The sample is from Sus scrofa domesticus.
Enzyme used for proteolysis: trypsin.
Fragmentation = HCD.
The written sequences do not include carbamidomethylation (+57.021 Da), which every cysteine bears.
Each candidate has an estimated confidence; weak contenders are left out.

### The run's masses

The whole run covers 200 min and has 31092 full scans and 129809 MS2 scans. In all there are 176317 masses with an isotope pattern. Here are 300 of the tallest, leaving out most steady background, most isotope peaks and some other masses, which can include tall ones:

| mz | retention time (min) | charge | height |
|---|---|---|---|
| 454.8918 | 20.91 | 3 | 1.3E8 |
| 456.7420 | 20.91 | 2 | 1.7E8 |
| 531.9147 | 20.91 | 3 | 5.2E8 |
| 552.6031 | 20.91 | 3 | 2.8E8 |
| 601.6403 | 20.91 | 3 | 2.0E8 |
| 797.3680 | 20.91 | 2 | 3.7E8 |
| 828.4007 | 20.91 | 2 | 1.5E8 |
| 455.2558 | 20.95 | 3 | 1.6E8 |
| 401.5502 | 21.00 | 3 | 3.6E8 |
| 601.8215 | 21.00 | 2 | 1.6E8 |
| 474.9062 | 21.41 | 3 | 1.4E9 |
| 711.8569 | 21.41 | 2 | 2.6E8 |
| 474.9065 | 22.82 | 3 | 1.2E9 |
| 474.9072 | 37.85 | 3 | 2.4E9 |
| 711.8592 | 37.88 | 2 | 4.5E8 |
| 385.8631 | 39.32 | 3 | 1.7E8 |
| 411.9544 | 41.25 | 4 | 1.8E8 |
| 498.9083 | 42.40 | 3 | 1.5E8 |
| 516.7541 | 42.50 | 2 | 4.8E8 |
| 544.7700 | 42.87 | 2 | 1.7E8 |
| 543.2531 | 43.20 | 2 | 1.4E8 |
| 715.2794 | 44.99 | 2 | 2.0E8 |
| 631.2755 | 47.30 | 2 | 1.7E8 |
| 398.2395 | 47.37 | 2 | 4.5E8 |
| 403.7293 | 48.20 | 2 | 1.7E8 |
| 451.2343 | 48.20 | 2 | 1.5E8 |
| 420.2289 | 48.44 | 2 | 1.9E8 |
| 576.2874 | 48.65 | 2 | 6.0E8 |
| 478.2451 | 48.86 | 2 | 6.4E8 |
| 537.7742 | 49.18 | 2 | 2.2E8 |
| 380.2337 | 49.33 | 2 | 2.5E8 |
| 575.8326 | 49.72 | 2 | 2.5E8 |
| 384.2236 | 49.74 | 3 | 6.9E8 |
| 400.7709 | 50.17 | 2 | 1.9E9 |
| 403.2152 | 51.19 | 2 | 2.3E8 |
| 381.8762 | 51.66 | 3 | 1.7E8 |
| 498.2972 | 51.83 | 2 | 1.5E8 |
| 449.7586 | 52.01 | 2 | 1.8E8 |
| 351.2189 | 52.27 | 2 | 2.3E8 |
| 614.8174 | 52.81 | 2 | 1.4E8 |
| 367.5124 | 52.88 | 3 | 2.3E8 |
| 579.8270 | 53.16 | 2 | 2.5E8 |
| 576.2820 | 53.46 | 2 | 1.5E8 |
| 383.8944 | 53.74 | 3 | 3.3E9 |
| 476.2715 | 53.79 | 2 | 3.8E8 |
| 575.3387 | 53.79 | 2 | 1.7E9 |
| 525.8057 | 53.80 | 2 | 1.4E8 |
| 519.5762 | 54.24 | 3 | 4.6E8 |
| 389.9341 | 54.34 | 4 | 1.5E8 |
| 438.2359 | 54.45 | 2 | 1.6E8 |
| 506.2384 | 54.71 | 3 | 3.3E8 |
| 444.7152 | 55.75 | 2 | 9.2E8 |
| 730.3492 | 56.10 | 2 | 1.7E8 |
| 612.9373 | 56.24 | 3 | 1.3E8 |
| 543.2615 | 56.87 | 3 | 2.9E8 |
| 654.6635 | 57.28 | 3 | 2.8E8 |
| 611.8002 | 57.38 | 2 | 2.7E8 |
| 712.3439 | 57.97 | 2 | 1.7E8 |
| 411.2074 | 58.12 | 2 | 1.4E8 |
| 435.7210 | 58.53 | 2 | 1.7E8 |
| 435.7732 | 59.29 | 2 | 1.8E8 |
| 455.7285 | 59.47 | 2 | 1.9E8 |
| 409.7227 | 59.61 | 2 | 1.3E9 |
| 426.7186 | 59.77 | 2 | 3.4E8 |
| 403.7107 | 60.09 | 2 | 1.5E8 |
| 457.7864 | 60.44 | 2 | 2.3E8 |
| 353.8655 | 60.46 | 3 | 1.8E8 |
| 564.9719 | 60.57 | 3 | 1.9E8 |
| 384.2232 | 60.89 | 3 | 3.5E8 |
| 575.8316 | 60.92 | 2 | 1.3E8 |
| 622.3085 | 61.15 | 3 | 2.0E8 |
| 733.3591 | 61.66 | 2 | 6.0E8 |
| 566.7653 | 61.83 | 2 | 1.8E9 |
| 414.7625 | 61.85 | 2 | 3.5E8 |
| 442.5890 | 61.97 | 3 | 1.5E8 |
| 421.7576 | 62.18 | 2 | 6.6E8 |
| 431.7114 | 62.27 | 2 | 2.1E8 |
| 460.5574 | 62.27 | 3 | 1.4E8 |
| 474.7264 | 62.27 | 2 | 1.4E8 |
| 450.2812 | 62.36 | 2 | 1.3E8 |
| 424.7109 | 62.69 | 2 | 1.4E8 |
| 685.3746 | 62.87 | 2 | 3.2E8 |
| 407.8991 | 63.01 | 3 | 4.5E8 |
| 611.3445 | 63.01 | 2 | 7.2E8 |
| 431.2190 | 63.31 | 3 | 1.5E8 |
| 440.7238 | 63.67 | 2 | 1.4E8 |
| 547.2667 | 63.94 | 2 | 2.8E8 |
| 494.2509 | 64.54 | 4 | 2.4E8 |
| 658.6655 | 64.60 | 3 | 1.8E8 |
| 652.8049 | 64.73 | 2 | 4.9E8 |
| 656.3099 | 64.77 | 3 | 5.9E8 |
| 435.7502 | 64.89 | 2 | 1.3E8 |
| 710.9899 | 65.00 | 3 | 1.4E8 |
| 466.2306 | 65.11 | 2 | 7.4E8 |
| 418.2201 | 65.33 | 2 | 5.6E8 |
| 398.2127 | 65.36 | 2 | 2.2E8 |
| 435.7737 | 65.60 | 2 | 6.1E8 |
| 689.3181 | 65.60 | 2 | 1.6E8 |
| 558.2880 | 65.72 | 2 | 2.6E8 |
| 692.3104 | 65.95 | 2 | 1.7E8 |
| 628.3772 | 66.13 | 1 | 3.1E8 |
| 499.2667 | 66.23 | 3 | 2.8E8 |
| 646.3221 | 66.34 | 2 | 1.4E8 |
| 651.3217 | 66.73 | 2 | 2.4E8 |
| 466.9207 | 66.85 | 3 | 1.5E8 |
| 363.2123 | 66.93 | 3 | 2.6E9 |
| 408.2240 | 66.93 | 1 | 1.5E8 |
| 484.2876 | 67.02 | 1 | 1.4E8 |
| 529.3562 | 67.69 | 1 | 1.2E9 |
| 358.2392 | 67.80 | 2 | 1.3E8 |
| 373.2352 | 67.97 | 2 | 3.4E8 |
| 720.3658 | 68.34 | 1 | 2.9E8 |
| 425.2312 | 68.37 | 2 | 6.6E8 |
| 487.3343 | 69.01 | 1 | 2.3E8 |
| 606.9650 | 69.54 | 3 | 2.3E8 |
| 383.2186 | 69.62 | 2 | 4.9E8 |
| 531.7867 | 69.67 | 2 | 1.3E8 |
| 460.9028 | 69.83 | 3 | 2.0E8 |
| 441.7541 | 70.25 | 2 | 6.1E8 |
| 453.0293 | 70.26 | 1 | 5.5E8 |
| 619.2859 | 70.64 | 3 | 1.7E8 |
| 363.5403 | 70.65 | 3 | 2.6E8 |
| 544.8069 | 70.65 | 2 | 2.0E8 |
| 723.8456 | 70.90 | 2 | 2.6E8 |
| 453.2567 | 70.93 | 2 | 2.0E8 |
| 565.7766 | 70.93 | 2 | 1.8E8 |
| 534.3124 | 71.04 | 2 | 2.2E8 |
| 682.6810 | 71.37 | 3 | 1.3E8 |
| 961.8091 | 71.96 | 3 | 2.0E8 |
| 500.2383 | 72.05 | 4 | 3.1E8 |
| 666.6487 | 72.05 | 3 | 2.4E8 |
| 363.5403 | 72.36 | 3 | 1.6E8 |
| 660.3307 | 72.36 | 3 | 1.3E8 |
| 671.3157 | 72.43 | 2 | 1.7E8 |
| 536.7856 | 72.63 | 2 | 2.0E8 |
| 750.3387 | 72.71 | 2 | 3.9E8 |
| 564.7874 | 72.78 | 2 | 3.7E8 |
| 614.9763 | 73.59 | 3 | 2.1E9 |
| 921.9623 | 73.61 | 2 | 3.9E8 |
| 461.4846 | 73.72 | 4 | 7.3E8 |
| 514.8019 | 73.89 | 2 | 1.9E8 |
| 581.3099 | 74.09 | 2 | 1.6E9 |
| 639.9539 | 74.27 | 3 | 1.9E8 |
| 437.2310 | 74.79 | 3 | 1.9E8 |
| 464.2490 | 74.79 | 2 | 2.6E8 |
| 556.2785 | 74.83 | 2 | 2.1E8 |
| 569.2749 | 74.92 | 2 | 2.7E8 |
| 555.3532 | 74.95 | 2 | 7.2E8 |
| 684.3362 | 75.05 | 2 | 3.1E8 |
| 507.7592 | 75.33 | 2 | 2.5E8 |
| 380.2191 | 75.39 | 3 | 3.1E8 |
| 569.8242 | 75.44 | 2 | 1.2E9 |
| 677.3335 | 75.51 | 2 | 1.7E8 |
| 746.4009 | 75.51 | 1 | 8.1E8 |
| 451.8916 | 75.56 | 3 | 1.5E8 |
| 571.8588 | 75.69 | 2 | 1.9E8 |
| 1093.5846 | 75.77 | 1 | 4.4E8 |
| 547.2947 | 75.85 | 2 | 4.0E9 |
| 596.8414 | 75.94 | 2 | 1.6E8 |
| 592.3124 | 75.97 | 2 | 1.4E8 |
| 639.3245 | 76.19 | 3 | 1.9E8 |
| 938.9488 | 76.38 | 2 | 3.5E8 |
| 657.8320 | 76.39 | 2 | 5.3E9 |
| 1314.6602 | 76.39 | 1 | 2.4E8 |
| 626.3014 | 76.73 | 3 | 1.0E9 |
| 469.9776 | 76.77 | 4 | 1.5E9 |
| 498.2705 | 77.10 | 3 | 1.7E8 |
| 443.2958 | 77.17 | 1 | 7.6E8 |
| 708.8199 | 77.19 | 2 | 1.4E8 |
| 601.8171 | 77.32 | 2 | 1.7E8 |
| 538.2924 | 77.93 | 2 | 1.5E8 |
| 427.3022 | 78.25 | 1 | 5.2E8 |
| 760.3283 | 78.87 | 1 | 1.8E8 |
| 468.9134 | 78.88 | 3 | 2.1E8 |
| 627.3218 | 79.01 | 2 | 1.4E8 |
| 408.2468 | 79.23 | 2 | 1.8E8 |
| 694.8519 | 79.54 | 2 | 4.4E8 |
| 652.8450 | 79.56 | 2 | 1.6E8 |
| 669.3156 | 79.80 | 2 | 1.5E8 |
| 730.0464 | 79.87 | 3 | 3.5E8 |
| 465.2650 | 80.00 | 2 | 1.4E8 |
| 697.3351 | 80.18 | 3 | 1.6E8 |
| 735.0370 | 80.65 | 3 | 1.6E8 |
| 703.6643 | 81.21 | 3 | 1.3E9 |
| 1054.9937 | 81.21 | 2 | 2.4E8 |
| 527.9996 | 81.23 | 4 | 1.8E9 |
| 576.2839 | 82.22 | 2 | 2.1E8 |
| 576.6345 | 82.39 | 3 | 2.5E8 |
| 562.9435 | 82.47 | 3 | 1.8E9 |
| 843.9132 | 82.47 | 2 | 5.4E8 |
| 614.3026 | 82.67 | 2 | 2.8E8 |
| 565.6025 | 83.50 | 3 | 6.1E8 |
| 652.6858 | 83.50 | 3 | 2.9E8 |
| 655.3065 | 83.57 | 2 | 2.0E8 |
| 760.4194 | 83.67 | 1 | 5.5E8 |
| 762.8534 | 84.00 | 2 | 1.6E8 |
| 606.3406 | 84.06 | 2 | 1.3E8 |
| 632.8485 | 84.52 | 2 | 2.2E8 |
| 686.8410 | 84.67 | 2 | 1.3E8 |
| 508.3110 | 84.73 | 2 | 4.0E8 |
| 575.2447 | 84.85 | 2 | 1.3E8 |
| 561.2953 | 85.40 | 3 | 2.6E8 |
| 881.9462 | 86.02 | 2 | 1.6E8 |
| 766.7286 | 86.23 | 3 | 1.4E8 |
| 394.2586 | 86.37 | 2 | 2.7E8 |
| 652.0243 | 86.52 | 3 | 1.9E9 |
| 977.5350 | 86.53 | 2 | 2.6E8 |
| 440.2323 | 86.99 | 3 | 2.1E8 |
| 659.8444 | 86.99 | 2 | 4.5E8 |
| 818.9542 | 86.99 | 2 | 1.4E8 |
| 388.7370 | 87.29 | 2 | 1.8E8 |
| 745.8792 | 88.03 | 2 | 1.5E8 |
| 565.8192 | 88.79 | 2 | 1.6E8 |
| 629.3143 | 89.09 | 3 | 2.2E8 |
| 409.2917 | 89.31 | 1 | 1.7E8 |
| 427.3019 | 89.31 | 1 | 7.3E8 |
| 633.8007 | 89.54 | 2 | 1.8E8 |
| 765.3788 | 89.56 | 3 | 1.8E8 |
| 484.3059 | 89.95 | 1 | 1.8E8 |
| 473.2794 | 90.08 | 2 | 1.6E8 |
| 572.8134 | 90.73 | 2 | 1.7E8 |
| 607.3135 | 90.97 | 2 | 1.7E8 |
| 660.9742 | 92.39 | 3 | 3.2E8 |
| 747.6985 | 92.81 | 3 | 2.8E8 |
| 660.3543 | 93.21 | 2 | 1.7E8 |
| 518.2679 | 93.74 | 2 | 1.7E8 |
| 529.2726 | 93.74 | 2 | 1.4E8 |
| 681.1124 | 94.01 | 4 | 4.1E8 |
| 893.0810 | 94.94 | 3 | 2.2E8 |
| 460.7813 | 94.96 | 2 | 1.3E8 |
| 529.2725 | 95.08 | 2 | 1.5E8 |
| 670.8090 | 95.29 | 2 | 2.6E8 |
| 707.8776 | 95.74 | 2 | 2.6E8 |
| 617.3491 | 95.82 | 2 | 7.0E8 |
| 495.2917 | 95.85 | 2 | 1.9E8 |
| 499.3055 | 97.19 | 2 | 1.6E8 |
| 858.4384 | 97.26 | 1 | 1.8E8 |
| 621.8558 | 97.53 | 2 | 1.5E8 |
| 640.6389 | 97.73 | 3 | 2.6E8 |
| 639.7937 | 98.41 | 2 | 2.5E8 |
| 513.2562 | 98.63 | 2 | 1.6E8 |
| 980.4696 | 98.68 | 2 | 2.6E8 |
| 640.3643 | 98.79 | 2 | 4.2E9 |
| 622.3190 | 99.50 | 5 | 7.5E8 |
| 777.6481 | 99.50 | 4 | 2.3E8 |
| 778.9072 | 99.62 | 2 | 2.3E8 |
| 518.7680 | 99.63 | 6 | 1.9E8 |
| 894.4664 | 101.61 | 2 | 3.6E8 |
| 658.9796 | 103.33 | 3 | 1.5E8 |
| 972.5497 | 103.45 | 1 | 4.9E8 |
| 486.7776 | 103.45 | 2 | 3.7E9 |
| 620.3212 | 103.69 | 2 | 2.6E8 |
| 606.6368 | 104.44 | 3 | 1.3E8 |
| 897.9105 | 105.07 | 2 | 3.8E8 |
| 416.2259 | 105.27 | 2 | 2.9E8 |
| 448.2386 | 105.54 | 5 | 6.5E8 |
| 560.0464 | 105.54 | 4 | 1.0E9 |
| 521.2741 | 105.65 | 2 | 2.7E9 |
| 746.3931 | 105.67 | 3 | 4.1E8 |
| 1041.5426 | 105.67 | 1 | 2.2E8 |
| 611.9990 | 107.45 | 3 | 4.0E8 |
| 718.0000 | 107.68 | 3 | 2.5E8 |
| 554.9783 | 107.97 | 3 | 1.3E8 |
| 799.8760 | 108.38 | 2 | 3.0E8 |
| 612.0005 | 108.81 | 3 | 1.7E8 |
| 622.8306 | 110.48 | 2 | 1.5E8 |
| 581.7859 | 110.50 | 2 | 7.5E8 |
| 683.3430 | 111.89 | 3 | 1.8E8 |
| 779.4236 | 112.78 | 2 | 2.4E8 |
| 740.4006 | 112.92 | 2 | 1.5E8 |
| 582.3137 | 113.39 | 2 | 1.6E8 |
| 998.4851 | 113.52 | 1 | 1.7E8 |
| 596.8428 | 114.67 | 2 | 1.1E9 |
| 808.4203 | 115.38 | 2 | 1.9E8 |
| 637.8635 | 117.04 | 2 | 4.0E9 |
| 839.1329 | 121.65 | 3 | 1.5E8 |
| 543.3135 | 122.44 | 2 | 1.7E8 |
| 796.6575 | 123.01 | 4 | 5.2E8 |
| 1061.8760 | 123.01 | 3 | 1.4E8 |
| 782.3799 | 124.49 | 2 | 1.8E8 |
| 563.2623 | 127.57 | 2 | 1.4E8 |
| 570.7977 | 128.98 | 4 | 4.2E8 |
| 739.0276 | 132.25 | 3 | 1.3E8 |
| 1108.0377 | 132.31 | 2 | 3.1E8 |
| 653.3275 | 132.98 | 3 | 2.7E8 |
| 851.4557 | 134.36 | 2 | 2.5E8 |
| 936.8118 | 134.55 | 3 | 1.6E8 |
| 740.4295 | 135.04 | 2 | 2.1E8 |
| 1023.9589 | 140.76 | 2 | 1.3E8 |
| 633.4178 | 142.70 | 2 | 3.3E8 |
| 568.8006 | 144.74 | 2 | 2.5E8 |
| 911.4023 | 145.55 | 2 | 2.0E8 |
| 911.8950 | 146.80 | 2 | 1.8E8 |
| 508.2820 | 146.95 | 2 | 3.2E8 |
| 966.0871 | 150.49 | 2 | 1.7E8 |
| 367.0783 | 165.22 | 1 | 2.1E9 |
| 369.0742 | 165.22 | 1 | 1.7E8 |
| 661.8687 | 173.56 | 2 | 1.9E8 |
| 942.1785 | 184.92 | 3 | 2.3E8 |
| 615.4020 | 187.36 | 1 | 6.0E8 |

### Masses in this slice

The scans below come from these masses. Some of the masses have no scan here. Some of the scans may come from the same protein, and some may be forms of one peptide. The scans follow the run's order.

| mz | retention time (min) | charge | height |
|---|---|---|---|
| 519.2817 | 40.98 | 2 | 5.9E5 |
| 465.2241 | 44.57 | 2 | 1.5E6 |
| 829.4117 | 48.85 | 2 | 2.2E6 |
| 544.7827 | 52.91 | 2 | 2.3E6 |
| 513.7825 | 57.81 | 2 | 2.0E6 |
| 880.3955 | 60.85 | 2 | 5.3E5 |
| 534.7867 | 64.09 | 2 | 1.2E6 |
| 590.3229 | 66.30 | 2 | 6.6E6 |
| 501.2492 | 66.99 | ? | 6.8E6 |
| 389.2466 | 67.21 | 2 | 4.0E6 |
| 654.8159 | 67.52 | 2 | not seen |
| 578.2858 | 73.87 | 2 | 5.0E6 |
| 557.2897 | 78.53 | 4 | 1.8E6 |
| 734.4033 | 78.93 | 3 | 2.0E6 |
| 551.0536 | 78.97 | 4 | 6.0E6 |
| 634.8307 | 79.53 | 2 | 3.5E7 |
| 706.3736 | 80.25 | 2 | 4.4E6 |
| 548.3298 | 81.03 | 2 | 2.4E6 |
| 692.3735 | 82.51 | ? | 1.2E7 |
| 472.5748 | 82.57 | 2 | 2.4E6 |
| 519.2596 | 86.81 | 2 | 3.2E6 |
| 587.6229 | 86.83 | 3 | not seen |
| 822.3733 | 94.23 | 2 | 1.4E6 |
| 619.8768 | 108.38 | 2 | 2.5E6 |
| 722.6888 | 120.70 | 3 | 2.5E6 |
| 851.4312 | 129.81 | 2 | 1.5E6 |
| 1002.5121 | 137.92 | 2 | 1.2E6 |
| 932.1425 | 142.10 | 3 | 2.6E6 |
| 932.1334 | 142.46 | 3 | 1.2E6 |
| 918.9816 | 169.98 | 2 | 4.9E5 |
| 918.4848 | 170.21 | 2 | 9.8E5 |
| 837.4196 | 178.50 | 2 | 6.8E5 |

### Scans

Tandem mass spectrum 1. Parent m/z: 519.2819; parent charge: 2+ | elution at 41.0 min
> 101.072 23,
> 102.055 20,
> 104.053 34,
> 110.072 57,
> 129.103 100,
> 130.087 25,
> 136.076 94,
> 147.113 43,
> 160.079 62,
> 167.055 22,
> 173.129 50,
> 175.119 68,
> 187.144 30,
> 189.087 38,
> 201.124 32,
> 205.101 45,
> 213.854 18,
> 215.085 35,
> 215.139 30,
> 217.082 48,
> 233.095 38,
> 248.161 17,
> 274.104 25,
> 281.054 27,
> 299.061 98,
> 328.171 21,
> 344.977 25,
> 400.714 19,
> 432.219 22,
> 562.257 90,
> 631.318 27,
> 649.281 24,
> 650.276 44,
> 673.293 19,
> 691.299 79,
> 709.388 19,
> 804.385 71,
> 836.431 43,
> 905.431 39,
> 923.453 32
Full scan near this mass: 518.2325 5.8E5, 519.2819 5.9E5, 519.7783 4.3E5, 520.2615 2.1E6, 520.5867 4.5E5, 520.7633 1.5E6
Sequence: LSSTTGELTK picked at isotope +1 (85%) or none of these (15%)
Peak labels: {"147.113": "y1", "248.161": "y2", "836.431": "y8", "201.124": "b2", "129.103": "y1-H2O", "130.087": "y1-NH3", "173.129": "a2", "102.055": "immonium E"}

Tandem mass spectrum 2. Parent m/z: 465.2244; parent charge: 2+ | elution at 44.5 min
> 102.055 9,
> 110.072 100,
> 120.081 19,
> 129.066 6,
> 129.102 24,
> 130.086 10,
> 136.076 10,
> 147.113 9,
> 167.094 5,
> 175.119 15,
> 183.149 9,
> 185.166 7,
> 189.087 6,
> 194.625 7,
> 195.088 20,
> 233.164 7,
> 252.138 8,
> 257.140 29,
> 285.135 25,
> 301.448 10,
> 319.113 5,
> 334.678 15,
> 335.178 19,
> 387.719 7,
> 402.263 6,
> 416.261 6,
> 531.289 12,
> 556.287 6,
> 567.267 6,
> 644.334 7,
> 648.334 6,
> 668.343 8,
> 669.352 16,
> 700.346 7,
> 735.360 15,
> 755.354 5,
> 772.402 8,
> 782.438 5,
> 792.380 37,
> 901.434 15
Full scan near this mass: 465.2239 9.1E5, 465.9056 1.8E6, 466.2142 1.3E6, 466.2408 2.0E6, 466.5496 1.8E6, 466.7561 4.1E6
Sequence: HGSWVMGR (99%)
Peak labels: {"175.119": "y1", "648.334": "y5", "735.360": "y6", "792.380": "y7", "195.088": "b2", "567.267": "b5", "167.094": "a2", "110.072": "immonium H"}

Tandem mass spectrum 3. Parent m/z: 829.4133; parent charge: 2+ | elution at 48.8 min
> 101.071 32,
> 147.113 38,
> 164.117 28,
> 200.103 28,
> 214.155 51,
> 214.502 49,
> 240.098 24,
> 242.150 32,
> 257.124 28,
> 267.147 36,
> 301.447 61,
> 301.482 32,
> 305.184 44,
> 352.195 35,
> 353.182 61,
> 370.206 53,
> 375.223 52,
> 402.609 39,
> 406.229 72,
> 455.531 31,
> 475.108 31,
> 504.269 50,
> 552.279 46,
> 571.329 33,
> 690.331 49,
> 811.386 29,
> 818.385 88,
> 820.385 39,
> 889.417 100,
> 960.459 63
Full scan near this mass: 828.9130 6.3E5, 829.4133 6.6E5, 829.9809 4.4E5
Sequence: QLQQAQAAGAGEEVEK picked at isotope +1 (99%)
Peak labels: {"147.113": "y1", "375.223": "y3", "504.269": "y4", "690.331": "y6", "818.385": "y8", "889.417": "y9", "960.459": "y10", "242.150": "b2", "370.206": "b3", "352.195": "b3-H2O", "353.182": "b3-NH3", "552.279": "b5-NH3", "101.071": "a1", "214.155": "a2", "820.385": "prec-NH3^2", "200.103": "int(QA)", "257.124": "int(QQ)"}

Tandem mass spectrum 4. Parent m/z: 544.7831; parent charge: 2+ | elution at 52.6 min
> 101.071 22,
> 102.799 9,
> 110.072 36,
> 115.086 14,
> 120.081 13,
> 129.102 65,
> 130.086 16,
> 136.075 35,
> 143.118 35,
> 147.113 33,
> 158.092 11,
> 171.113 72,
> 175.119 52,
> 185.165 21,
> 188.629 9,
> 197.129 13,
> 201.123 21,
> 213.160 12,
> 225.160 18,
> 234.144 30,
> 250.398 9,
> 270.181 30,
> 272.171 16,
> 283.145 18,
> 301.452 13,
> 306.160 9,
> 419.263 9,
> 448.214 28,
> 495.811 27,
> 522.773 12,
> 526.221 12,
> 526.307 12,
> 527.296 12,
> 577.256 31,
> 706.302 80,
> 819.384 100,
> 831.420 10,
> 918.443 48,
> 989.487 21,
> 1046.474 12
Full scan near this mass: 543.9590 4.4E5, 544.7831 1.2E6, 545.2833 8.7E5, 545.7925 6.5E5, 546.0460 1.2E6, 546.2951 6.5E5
Sequence: VAVLEESGER (99%)
Peak labels: {"175.119": "y1", "448.214": "y4", "577.256": "y5", "706.302": "y6", "819.384": "y7", "918.443": "y8", "989.487": "y9", "171.113": "b2", "270.181": "b3", "158.092": "y1-NH3", "143.118": "a2", "185.165": "int(VL-CO)", "213.160": "int(VL)"}

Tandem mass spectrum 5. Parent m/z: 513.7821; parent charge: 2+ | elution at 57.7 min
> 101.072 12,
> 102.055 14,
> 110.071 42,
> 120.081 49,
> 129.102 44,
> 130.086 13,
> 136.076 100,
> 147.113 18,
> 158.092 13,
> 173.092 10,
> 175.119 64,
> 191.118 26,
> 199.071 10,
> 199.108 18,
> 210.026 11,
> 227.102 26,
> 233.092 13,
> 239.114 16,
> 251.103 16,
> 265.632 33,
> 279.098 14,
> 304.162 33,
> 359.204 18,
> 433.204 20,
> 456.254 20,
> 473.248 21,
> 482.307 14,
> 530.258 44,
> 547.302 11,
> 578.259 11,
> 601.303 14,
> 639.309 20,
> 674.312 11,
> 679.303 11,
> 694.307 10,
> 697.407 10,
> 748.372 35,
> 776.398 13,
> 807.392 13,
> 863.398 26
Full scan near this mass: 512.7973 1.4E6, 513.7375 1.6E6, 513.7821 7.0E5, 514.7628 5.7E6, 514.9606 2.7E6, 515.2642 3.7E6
Sequence: TDLAAVPPSR (90%)
Peak labels: {"175.119": "y1", "359.204": "y3", "456.254": "y4", "697.407": "y7", "158.092": "y1-NH3", "199.071": "b2-H2O"}

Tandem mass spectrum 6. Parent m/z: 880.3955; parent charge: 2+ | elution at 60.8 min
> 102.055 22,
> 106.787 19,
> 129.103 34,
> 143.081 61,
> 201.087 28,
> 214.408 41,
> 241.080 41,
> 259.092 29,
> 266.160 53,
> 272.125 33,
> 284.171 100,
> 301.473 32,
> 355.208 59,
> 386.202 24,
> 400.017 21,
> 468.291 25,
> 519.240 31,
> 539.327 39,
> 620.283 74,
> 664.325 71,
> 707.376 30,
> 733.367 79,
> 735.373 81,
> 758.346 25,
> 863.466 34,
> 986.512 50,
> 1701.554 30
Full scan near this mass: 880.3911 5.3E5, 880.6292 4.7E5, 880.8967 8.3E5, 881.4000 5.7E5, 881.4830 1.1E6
Sequence: AAEEEEDGPVLTDEQK (90%)
Peak labels: {"519.240": "y4", "620.283": "y5", "733.367": "y6", "986.512": "y9", "143.081": "b2", "272.125": "b3", "129.103": "y1-H2O", "386.202": "y3-H2O", "102.055": "immonium E"}

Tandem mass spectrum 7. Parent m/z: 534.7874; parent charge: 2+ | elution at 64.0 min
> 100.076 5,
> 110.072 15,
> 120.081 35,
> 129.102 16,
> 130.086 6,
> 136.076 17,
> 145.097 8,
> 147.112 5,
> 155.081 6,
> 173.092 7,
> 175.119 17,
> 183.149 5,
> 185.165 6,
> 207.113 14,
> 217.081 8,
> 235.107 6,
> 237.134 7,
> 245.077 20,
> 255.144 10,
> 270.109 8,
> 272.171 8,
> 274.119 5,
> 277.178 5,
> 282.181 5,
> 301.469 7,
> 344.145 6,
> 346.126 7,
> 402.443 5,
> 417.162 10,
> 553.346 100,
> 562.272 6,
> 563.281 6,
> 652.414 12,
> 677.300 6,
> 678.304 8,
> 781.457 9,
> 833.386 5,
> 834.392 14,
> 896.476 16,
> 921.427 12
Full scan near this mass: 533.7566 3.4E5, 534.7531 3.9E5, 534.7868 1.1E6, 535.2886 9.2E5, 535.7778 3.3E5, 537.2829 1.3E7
Sequence: ATDEVPLAPR (99%)
Peak labels: {"175.119": "y1", "272.171": "y2", "553.346": "y5", "277.178": "y5^2", "652.414": "y6", "781.457": "y7", "896.476": "y8", "173.092": "b2", "417.162": "b4", "255.144": "y2-NH3", "155.081": "b2-H2O", "270.109": "b3-H2O", "145.097": "a2", "217.081": "int(TD)", "245.077": "int(DE)", "282.181": "int(PLA)", "344.145": "int(DEV)", "346.126": "int(TDE)"}

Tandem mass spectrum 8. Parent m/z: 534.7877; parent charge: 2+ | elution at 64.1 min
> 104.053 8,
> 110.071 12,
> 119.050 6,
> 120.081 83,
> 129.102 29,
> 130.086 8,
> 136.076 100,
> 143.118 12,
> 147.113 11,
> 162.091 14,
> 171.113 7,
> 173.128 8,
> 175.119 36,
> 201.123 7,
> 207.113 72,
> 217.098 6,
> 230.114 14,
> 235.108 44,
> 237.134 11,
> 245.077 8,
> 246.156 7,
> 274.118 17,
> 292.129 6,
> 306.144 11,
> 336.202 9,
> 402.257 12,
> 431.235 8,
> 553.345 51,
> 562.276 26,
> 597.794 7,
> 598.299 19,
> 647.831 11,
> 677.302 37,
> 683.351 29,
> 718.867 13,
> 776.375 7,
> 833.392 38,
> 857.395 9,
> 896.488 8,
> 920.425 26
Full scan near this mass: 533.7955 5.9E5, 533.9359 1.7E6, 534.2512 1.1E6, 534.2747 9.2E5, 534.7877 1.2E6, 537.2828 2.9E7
Same precursor as scan 7 and at about the same time. Recurring here: that scan's y1, y5 and y8.
Sequence: ATDEVPLAPR (70%) or TQRTFCKK (5%) or none of these (25%)
More than one sequence is compatible with the scan.
Peak labels (top candidate): {"175.119": "y1", "553.345": "y5", "896.488": "y8"}

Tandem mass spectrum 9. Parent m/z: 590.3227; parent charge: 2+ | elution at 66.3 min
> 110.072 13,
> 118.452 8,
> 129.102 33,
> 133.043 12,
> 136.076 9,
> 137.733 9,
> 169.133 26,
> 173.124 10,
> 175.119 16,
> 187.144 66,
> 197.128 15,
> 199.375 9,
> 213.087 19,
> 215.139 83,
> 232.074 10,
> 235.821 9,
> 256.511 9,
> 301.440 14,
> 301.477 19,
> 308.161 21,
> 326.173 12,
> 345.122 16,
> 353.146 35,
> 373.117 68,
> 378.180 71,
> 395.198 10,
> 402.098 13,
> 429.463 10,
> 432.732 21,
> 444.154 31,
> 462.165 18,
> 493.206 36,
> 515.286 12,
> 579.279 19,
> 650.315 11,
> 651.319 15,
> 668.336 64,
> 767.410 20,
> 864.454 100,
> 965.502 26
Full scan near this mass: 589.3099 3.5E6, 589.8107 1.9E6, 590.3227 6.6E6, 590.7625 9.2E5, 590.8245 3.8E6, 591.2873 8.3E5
Sequence: TLTPVSTAYAR (99%)
Peak labels: {"175.119": "y1", "668.336": "y6", "767.410": "y7", "864.454": "y8", "432.732": "y8^2", "965.502": "y9", "215.139": "b2", "197.128": "b2-H2O", "187.144": "a2", "136.076": "immonium Y"}

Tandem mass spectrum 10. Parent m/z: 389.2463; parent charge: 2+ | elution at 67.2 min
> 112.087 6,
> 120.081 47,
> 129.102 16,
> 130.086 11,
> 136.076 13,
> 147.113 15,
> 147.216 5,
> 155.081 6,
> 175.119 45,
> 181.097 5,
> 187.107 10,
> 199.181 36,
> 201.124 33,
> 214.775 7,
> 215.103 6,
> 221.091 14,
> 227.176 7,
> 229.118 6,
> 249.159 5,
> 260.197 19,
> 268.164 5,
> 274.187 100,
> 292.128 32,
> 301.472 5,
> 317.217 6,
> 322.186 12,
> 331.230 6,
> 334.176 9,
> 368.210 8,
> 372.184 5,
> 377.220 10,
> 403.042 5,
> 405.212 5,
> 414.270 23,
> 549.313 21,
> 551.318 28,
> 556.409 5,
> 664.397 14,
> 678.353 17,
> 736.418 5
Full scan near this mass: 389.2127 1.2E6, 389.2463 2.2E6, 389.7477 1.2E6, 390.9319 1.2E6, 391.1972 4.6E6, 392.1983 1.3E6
Sequence: ILYGAIK (95%)
Peak labels: {"147.113": "y1", "260.197": "y2", "331.230": "y3", "551.318": "y5", "664.397": "y6", "227.176": "b2", "129.102": "y1-H2O", "130.086": "y1-NH3", "199.181": "a2", "292.128": "int(YGA)", "334.176": "int(LYG)", "405.212": "int(LYGA)", "136.076": "immonium Y"}

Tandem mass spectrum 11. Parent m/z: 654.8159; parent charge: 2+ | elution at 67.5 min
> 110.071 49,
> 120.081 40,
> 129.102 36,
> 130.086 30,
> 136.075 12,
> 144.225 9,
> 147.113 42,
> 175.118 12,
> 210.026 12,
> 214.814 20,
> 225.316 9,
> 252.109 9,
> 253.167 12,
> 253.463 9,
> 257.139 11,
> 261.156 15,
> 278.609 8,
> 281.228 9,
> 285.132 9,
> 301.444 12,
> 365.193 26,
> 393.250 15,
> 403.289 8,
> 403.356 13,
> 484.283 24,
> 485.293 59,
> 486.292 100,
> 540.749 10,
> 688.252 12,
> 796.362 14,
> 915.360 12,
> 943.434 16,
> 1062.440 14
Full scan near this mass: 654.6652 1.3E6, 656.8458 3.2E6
Sequence: LNHFCGADFVK picked at isotope +1 (99%)
Peak labels: {"147.113": "y1", "393.250": "y3", "796.362": "y7", "943.434": "y8", "540.749": "y9^2", "365.193": "b3", "1062.440": "b9", "129.102": "y1-H2O", "130.086": "y1-NH3", "110.071": "immonium H", "120.081": "immonium F"}

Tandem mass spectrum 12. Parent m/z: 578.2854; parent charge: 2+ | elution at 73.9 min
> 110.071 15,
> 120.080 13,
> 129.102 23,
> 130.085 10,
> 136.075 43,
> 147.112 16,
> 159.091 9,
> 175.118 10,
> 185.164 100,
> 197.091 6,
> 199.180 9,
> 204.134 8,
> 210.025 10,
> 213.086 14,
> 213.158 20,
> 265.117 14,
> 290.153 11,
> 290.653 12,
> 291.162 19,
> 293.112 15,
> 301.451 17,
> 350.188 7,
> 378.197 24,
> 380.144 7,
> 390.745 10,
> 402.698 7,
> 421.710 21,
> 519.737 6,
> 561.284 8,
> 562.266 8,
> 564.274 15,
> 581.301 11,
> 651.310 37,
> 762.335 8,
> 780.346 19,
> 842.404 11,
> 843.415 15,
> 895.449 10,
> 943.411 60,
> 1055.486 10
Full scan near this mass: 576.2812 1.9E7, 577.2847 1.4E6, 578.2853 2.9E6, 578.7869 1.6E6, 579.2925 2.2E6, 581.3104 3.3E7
Sequence: LVYESWSSGK (99%)
Peak labels: {"147.112": "y1", "204.134": "y2", "291.162": "y3", "378.197": "y4", "564.274": "y5", "651.310": "y6", "780.346": "y7", "943.411": "y8", "213.158": "b2", "129.102": "y1-H2O", "130.085": "y1-NH3", "762.335": "y7-H2O", "185.164": "a2", "265.117": "int(YE-CO)", "293.112": "int(YE)", "380.144": "int(YES)", "136.075": "immonium Y", "159.091": "immonium W"}

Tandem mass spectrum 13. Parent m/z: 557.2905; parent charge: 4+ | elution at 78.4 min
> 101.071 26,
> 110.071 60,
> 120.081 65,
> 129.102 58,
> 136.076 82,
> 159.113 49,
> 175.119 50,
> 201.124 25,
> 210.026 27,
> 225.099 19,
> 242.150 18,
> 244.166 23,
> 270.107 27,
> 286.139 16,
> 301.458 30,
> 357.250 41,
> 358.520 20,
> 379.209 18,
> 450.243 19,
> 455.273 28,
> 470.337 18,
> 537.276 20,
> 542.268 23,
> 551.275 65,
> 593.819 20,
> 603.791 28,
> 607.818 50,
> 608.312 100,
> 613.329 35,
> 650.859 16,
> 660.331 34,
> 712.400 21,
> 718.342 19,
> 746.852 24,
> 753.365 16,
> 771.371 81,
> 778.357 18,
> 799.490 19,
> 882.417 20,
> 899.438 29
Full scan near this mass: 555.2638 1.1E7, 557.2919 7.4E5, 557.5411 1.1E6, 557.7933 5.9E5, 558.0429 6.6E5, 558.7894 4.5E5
Sequence: HSASHAKPDGLILQYGTAGFR (90%)
Peak labels: {"175.119": "y1", "379.209": "y3", "450.243": "y4", "608.312": "y6", "771.371": "y7", "899.438": "y8", "225.099": "b2", "551.275": "b11^2", "607.818": "b12^2", "753.365": "y7-H2O", "882.417": "y8-NH3", "542.268": "b11-H2O^2", "242.150": "int(LQ)", "270.107": "int(PDG)", "286.139": "int(DGL)", "101.071": "immonium Q", "110.071": "immonium H", "120.081": "immonium F", "136.076": "immonium Y"}

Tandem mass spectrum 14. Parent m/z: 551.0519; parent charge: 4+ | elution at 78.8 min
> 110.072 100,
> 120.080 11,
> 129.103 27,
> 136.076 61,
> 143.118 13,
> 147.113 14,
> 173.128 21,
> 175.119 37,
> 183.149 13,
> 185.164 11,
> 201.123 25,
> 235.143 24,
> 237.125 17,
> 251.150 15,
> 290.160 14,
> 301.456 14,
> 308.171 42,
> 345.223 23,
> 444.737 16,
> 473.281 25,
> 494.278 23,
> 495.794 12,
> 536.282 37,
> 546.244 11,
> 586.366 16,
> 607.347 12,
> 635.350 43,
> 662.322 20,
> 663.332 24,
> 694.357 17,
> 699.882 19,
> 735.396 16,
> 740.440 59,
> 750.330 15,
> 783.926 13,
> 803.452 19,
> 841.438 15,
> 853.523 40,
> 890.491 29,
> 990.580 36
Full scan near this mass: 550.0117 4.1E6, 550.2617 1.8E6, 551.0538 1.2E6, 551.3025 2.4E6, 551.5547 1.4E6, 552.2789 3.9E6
Sequence: GIHVEVPAAEAHHLGPLQVAR (99%)
Peak labels: {"175.119": "y1", "345.223": "y3", "473.281": "y4", "586.366": "y5", "740.440": "y7", "853.523": "y8", "990.580": "y9", "495.794": "y9^2", "699.882": "y13^2", "735.396": "y14^2", "783.926": "y15^2", "308.171": "b3", "536.282": "b5", "635.350": "b6", "290.160": "b3-H2O", "143.118": "a2", "251.150": "int(IH)", "110.072": "immonium H"}

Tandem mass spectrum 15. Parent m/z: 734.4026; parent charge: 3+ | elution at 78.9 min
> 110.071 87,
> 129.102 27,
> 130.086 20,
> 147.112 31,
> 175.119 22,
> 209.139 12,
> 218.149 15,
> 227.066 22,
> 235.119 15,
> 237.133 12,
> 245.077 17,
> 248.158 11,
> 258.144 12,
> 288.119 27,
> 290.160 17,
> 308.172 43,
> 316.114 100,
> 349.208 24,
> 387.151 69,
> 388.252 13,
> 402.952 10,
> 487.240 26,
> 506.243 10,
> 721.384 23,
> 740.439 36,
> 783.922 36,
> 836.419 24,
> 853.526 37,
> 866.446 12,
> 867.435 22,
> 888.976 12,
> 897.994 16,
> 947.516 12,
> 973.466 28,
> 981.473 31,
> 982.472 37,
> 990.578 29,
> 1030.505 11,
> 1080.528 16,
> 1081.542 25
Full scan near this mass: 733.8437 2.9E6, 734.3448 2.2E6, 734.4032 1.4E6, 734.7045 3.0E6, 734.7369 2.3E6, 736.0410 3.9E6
Same neutral mass as scan 14, in a different charge state and at about the same time. Recurring here: that scan's b3, y1, y7, y8, y9 and y15^2.
Sequence: GIHVEVPAAEAHHLGPLQVAR (90%)
Peak labels: {"175.119": "y1", "740.439": "y7", "853.526": "y8", "990.578": "y9", "783.922": "y15^2", "897.994": "y17^2", "947.516": "y18^2", "308.172": "b3", "888.976": "y17-H2O^2", "290.160": "b3-H2O", "110.071": "immonium H"}

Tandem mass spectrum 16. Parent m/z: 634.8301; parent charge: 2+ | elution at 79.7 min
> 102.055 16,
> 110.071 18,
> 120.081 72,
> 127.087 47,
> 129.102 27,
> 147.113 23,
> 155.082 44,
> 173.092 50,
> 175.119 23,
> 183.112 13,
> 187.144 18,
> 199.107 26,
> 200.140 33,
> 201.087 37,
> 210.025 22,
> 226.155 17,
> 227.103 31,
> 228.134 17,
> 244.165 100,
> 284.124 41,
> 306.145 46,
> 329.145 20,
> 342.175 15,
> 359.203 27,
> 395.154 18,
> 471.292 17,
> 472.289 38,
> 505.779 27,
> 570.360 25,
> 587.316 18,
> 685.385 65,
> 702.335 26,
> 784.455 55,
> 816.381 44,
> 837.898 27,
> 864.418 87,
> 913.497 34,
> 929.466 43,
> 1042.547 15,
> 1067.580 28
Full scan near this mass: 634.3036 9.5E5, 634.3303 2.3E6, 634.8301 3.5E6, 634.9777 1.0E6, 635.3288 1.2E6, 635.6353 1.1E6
Sequence: EPILNDDLPSR (99%)
Peak labels: {"175.119": "y1", "359.203": "y3", "472.289": "y4", "587.316": "y5", "702.335": "y6", "816.381": "y7", "929.466": "y8", "1042.547": "y9", "227.103": "b2", "342.175": "y3-NH3", "102.055": "a1", "199.107": "a2"}
Likely interfering peptide: AEGPEVDVNLPK [z=2] - y1 147.113, b2 201.087, y2 244.165, y4 471.292, y5 570.360, y6 685.385, y7 784.455, y8 913.497

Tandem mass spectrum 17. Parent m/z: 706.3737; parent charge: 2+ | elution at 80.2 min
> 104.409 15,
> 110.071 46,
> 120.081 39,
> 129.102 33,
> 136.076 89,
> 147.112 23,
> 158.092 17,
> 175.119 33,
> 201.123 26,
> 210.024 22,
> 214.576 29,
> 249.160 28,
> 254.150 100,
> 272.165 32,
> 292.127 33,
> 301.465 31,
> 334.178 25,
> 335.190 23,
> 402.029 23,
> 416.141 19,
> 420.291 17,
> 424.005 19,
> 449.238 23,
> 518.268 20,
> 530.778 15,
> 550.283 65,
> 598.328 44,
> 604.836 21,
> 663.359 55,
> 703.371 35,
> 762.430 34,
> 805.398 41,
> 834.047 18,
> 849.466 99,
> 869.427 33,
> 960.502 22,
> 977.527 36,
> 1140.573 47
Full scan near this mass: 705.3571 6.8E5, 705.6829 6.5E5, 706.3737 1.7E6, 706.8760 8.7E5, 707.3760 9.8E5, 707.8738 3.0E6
Sequence: ASIYQSVITNTSK (99%)
Peak labels: {"147.112": "y1", "335.190": "y3", "449.238": "y4", "550.283": "y5", "663.359": "y6", "762.430": "y7", "849.466": "y8", "977.527": "y9", "1140.573": "y10", "272.165": "b3", "129.102": "y1-H2O", "960.502": "y9-NH3", "254.150": "b3-H2O", "201.123": "int(SI)", "292.127": "int(YQ)", "136.076": "immonium Y"}

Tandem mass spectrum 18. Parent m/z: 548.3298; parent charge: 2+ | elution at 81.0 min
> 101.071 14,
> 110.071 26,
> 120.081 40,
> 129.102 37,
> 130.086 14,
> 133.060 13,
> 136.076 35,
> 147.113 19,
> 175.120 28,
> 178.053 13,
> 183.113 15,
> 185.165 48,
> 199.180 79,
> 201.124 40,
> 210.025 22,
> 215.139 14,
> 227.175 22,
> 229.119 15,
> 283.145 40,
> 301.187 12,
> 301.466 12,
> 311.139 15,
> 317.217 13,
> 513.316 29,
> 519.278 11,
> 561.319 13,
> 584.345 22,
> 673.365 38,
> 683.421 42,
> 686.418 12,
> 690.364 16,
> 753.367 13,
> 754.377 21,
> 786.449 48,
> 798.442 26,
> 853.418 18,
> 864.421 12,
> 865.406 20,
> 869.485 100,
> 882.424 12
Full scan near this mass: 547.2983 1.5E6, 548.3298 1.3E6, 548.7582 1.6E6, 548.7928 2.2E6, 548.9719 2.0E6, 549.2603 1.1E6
Sequence: LIADVAPGAIR (99%)
Peak labels: {"175.120": "y1", "513.316": "y5", "584.345": "y6", "683.421": "y7", "798.442": "y8", "869.485": "y9", "227.175": "b2", "199.180": "a2"}

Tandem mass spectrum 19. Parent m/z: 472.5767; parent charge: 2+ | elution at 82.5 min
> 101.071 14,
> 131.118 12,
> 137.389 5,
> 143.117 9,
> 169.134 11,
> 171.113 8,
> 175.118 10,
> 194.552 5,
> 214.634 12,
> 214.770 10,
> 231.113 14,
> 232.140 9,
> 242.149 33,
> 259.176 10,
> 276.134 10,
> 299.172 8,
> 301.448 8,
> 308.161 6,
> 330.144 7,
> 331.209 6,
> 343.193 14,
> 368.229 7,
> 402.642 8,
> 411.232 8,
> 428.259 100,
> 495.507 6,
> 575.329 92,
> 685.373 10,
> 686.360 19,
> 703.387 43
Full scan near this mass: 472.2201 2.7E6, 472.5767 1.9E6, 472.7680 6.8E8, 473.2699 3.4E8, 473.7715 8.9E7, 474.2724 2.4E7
Sequence: no reliable match

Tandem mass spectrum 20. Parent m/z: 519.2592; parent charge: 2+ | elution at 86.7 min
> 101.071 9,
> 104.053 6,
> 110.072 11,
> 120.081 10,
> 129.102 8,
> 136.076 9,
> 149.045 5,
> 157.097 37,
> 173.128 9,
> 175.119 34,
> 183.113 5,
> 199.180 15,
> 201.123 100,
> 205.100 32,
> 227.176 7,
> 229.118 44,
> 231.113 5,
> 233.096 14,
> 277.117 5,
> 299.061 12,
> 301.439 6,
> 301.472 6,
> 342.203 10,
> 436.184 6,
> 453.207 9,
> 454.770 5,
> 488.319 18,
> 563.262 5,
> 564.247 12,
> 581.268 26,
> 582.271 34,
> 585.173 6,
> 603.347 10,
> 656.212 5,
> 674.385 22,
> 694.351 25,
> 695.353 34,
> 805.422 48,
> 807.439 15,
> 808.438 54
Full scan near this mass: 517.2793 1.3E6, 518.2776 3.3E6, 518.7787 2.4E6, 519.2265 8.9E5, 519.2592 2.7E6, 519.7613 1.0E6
Sequence: TMMADIISR (99%)
Peak labels: {"175.119": "y1", "488.319": "y4", "603.347": "y5", "674.385": "y6", "805.422": "y7", "233.096": "b2", "205.100": "a2", "342.203": "int(DII)", "104.053": "immonium M"}

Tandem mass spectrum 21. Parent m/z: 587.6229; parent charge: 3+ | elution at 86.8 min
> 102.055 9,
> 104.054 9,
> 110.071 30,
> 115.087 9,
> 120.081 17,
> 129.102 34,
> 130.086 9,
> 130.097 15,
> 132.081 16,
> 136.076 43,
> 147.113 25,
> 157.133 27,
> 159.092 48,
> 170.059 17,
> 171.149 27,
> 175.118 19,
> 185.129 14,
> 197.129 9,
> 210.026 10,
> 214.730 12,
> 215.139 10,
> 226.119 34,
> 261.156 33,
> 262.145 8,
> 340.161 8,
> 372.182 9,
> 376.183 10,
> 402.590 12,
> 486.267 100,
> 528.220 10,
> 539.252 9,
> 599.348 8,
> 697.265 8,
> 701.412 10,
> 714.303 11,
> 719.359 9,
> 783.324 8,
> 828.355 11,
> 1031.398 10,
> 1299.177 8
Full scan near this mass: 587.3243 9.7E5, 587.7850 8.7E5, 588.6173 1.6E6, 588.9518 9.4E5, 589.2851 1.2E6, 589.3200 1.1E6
Sequence: WFNHENYGLIPQNK picked at isotope +1 (90%)
Peak labels: {"147.113": "y1", "261.156": "y2", "486.267": "y4", "599.348": "y5", "714.303": "b5", "828.355": "b6", "129.102": "y1-H2O", "130.086": "y1-NH3", "372.182": "y3-NH3", "697.265": "b5-NH3", "1031.398": "b8-NH3", "226.119": "int(PQ)", "340.161": "int(PQN)", "528.220": "int(FNHE)", "102.055": "immonium E", "110.071": "immonium H", "120.081": "immonium F", "136.076": "immonium Y", "159.092": "immonium W"}

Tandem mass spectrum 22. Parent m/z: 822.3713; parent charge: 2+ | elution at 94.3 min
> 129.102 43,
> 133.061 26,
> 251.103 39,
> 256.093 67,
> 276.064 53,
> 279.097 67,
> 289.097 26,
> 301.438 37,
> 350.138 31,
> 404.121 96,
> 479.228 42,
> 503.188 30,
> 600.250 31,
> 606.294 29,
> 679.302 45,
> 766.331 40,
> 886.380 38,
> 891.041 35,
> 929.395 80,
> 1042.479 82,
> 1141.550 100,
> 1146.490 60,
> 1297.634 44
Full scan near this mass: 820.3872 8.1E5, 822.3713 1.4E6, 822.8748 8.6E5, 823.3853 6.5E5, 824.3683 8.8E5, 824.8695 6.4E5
Sequence: DCAGVVLYSAECATK (99%)
Peak labels: {"479.228": "y4", "679.302": "y6", "766.331": "y7", "929.395": "y8", "1042.479": "y9", "1141.550": "y10", "1297.634": "y12", "276.064": "b2", "404.121": "b4", "503.188": "b5", "129.102": "y1-H2O", "251.103": "int(YS)", "289.097": "int(CAG)"}

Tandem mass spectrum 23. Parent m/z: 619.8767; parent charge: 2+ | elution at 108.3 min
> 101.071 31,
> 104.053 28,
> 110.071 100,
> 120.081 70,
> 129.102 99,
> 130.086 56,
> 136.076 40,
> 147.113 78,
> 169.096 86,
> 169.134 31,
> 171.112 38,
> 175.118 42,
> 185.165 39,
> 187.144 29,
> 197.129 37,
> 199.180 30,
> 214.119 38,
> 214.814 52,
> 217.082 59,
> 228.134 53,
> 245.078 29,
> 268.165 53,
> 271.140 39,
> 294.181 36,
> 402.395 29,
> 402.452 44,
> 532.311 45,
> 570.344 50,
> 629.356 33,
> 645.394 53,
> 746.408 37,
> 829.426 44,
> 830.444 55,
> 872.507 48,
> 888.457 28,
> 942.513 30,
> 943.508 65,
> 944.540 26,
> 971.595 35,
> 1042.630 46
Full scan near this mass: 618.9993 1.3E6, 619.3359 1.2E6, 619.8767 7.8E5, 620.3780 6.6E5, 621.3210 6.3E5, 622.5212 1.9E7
Sequence: VPAVNILGQLSK (99%)
Peak labels: {"147.113": "y1", "532.311": "y5", "645.394": "y6", "971.595": "y9", "1042.630": "y10", "570.344": "y11^2", "197.129": "b2", "268.165": "b3", "129.102": "y1-H2O", "130.086": "y1-NH3", "169.134": "a2", "101.071": "immonium Q"}

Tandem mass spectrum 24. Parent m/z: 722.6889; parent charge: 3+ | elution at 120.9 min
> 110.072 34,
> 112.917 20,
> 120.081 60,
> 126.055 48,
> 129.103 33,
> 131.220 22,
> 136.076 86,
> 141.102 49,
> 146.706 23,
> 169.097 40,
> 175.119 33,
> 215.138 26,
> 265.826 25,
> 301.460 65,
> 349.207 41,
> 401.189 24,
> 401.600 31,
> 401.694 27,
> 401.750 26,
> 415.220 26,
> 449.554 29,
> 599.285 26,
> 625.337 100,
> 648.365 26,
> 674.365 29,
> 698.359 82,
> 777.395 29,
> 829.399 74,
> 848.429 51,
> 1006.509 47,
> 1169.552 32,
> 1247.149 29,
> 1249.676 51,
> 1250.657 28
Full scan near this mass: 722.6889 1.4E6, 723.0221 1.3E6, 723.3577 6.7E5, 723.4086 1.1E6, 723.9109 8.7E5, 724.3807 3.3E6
Sequence: HSGFLGVMPAYSAAEDALTTK (90%)
Peak labels: {"349.207": "y3", "648.365": "y6", "777.395": "y7", "848.429": "y8", "1006.509": "y10", "1169.552": "y11", "599.285": "b6", "698.359": "b7", "829.399": "b8", "129.103": "y1-H2O", "141.102": "int(PA-CO)", "169.097": "int(PA)", "215.138": "int(LT)", "110.072": "immonium H", "120.081": "immonium F", "136.076": "immonium Y"}

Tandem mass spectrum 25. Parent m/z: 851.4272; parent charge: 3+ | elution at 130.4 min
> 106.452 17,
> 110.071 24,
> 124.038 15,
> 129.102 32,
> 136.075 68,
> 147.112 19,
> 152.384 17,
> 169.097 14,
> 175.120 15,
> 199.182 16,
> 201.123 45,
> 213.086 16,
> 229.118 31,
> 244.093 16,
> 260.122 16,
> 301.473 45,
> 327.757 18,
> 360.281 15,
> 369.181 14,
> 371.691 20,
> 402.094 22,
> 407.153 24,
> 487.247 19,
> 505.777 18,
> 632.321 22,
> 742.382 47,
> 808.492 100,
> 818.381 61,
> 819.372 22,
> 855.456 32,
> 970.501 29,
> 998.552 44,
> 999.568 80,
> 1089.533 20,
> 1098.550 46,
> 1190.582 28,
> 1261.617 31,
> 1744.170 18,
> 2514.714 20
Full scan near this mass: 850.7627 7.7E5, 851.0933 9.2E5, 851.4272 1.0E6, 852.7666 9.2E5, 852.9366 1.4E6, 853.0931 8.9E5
Sequence: RAEISNAIDQYVTGTIGEGEDLAK picked at isotope +2 (90%)
Peak labels: {"147.112": "y1", "632.321": "y6", "818.381": "y8", "1089.533": "y11", "1190.582": "y12", "742.382": "b7", "371.691": "b7^2", "855.456": "b8", "970.501": "b9", "1098.550": "b10", "1261.617": "b11", "129.102": "y1-H2O", "201.123": "y2-NH3", "229.118": "int(ID)", "244.093": "int(DQ)", "260.122": "int(TGT)", "407.153": "int(DQY)", "136.075": "immonium Y"}

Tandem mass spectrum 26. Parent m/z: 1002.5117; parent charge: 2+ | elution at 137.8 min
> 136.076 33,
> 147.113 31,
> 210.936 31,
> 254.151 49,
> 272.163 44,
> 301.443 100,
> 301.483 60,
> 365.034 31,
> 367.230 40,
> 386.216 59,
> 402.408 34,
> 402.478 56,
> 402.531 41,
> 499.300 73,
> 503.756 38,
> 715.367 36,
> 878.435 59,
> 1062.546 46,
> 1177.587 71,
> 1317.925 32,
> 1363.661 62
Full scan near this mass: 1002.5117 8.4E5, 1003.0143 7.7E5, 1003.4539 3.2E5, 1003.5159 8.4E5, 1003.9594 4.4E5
Sequence: GLTIQQWDALYTDLPNR (99%)
Peak labels: {"386.216": "y3", "499.300": "y4", "715.367": "y6", "878.435": "y7", "1062.546": "y9", "1177.587": "y10", "1363.661": "y11", "272.163": "b3", "254.151": "b3-H2O", "367.230": "b4-H2O", "136.076": "immonium Y"}

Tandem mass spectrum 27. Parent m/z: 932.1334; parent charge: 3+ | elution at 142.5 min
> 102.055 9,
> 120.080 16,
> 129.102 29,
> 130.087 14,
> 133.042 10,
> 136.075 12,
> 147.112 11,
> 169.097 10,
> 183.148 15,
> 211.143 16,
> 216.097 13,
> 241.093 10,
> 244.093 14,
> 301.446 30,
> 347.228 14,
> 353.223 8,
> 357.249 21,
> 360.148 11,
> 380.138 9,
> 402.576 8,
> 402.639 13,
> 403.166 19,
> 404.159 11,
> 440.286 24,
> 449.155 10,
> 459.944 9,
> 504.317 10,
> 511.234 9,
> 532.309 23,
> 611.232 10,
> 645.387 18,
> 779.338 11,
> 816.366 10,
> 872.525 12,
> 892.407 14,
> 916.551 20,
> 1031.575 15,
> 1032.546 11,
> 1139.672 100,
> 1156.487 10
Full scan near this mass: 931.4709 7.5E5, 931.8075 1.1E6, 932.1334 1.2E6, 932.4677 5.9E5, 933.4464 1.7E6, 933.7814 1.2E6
Sequence: GSNTCELIFEDCKVPAVNILGQLSK picked at isotope +2 (85%) or none of these (15%)
Peak labels: {"147.112": "y1", "347.228": "y3", "532.309": "y5", "645.387": "y6", "872.525": "y8", "1139.672": "y11", "360.148": "b4", "129.102": "y1-H2O", "130.087": "y1-NH3", "241.093": "b3-H2O", "403.166": "int(CEL)", "404.159": "int(DCK)", "440.286": "int(VNIL)", "102.055": "immonium E", "120.080": "immonium F", "133.042": "immonium C(cam)"}

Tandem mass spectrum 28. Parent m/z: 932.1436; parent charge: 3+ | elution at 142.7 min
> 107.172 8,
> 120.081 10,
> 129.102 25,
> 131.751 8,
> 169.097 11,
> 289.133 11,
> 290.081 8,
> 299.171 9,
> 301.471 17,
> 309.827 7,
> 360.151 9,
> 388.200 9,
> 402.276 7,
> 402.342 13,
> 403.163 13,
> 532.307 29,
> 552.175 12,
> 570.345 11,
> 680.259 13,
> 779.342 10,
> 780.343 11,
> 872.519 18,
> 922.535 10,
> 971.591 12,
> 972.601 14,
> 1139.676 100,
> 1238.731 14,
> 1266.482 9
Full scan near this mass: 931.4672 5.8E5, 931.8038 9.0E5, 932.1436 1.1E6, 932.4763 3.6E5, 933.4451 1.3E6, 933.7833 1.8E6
Sequence: GSNTCELIFEDCKVPAVNILGQLSK picked at isotope +2 (90%)
Peak labels: {"532.307": "y5", "872.519": "y8", "971.591": "y9", "1139.676": "y11", "570.345": "y11^2", "1238.731": "y12", "360.151": "b4", "129.102": "y1-H2O", "169.097": "int(PA)", "289.133": "int(CK)", "290.081": "int(CE)", "299.171": "int(LGQ)", "388.200": "int(CKV)", "403.163": "int(CEL)", "552.175": "int(FEDC)", "120.081": "immonium F", "972.601": "y9 13C"}

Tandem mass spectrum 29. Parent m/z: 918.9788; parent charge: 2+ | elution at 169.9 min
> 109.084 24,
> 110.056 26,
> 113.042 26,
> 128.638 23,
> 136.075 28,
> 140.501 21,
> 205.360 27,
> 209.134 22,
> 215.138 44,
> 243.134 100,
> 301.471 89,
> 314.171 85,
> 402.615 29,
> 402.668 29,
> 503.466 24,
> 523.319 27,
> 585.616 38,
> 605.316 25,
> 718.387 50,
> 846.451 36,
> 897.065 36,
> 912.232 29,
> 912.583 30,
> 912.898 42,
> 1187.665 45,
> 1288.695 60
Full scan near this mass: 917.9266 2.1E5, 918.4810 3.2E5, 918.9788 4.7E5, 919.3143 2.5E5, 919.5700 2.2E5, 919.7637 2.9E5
Sequence: LEAAYTDLLQLLESEK picked at isotope +1 (90%)
Peak labels: {"605.316": "y5", "718.387": "y6", "846.451": "y7", "1187.665": "y10", "1288.695": "y11", "243.134": "b2", "314.171": "b3", "215.138": "a2", "136.075": "immonium Y"}

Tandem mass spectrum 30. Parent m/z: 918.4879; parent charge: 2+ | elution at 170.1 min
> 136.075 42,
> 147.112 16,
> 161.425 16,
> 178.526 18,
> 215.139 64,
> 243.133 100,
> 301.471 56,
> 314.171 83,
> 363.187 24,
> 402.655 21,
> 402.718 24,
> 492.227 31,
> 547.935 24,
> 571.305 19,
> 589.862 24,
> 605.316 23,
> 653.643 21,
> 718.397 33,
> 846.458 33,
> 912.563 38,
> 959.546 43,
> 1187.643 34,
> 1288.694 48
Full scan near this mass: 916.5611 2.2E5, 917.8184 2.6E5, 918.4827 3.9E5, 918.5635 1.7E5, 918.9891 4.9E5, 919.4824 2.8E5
Sequence: LEAAYTDLLQLLESEK (99%)
Peak labels: {"147.112": "y1", "363.187": "y3", "492.227": "y4", "605.316": "y5", "718.397": "y6", "846.458": "y7", "959.546": "y8", "1187.643": "y10", "1288.694": "y11", "243.133": "b2", "314.171": "b3", "215.139": "a2", "136.075": "immonium Y"}

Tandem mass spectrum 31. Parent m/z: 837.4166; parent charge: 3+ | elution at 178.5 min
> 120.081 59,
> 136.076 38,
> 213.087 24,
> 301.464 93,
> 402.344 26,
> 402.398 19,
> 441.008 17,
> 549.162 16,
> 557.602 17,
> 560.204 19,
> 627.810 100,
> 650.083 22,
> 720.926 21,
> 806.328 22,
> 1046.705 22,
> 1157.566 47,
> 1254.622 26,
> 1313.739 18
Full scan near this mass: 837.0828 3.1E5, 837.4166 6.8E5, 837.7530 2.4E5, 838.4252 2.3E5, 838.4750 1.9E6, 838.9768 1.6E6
Sequence: LSVTCLITGFYPPDIDVEWQR picked at isotope +1 (35%) or none of these (65%)
Peak labels: {"1157.566": "y9", "1254.622": "y10", "627.810": "y10^2", "213.087": "int(PD)", "120.081": "immonium F", "136.076": "immonium Y"}

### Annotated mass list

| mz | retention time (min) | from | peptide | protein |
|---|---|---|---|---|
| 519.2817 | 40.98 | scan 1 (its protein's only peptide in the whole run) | LSSTTGELTK picked at isotope +1 | GOLGB1 (rests on one peptide) |
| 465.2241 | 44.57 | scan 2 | HGSWVMGR | Flavin-containing monooxygenase (A0A8D1QH68) |
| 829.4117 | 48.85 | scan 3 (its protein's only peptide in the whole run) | QLQQAQAAGAGEEVEK picked at isotope +1 | FEN1 (rests on one peptide) |
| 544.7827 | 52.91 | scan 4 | VAVLEESGER | NudC domain-containing protein 3 (A0A8D1UJJ7) |
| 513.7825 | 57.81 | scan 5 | TDLAAVPPSR | KNSTRN |
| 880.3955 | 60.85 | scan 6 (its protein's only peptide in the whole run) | AAEEEEDGPVLTDEQK | ARL6IP4 (rests on one peptide) |
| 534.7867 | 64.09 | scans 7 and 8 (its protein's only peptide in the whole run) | ATDEVPLAPR | Adenosine 3'-phospho 5'-phosphosulfate transporter 1 (A0A8D0N9P4) (rests on one peptide) |
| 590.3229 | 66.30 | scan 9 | TLTPVSTAYAR | ATIC |
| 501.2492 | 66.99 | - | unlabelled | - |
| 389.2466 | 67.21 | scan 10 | ILYGAIK | Flavin-containing monooxygenase (A0A8D1QH68) |
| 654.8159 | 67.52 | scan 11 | LNHFCGADFVK picked at isotope +1 | PGM3 |
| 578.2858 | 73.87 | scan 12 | LVYESWSSGK | CRYM |
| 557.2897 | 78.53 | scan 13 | HSASHAKPDGLILQYGTAGFR | PGM3 |
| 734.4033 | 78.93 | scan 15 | GIHVEVPAAEAHHLGPLQVAR | ETFB |
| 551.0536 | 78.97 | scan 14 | GIHVEVPAAEAHHLGPLQVAR | ETFB |
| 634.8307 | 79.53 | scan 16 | EPILNDDLPSR | Flavin-containing monooxygenase (A0A8D1QH68) |
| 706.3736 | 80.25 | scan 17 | ASIYQSVITNTSK | Flavin-containing monooxygenase (A0A8D1QH68) |
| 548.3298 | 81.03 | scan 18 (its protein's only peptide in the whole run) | LIADVAPGAIR | FEN1 (rests on one peptide) |
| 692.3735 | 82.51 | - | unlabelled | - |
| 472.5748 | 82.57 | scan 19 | unlabelled | - |
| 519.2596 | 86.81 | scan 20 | TMMADIISR | Flavin-containing monooxygenase (A0A8D1QH68) |
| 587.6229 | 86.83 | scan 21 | WFNHENYGLIPQNK picked at isotope +1 | Flavin-containing monooxygenase (A0A8D1QH68) |
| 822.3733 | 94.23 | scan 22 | DCAGVVLYSAECATK | KNSTRN |
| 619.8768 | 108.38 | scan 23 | VPAVNILGQLSK | KNSTRN |
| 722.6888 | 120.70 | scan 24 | HSGFLGVMPAYSAAEDALTTK | CRYM |
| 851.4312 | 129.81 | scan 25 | RAEISNAIDQYVTGTIGEGEDLAK picked at isotope +2 | ATIC |
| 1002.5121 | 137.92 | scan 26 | GLTIQQWDALYTDLPNR | PGM3 |
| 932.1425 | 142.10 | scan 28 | GSNTCELIFEDCKVPAVNILGQLSK picked at isotope +2 | KNSTRN |
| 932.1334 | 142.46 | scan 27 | GSNTCELIFEDCKVPAVNILGQLSK picked at isotope +2 | KNSTRN |
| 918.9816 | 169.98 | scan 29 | LEAAYTDLLQLLESEK picked at isotope +1 | TBCA |
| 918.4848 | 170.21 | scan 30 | LEAAYTDLLQLLESEK | TBCA |
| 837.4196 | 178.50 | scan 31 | LSVTCLITGFYPPDIDVEWQR picked at isotope +1 (only a guess) | a variant or close relative of IGHG, if the peptide is right |

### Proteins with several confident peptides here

- Scans 2, 10, 16, 17, 20 and 21: 6 peptides of Flavin-containing monooxygenase (A0A8D1QH68). These scans cover residues 52-64, 216-223, 263-276, 281-298 and 404-412 of its 535 residues.
- Scans 3 and 18: 2 peptides of Flap endonuclease 1 (FEN1, F1RKS3). These scans cover residues 9-19 and 110-125 of its 380 residues.
- Scans 5, 22, 23, 27 and 28: 4 peptides of Isovaleryl-CoA dehydrogenase, mitochondrial (KNSTRN, A0A8D1RIZ9). These scans cover residues 356-365, 392-416 and 501-515 of its 568 residues.
- Scans 9 and 25: 2 peptides of Bifunctional purine biosynthesis protein ATIC (ATIC, A0A4X1UQT7). These scans cover residues 295-305 and 484-507 of its 592 residues.
- Scans 11, 13 and 26: 3 peptides of Phosphoacetylglucosamine mutase (PGM3, F1RQM2). These scans cover residues 9-29, 245-255 and 434-450 of its 542 residues.
- Scans 12 and 24: 2 peptides of Ketimine reductase mu-crystallin (CRYM, F1RPC8). These scans cover residues 55-75 and 305-314 of its 314 residues.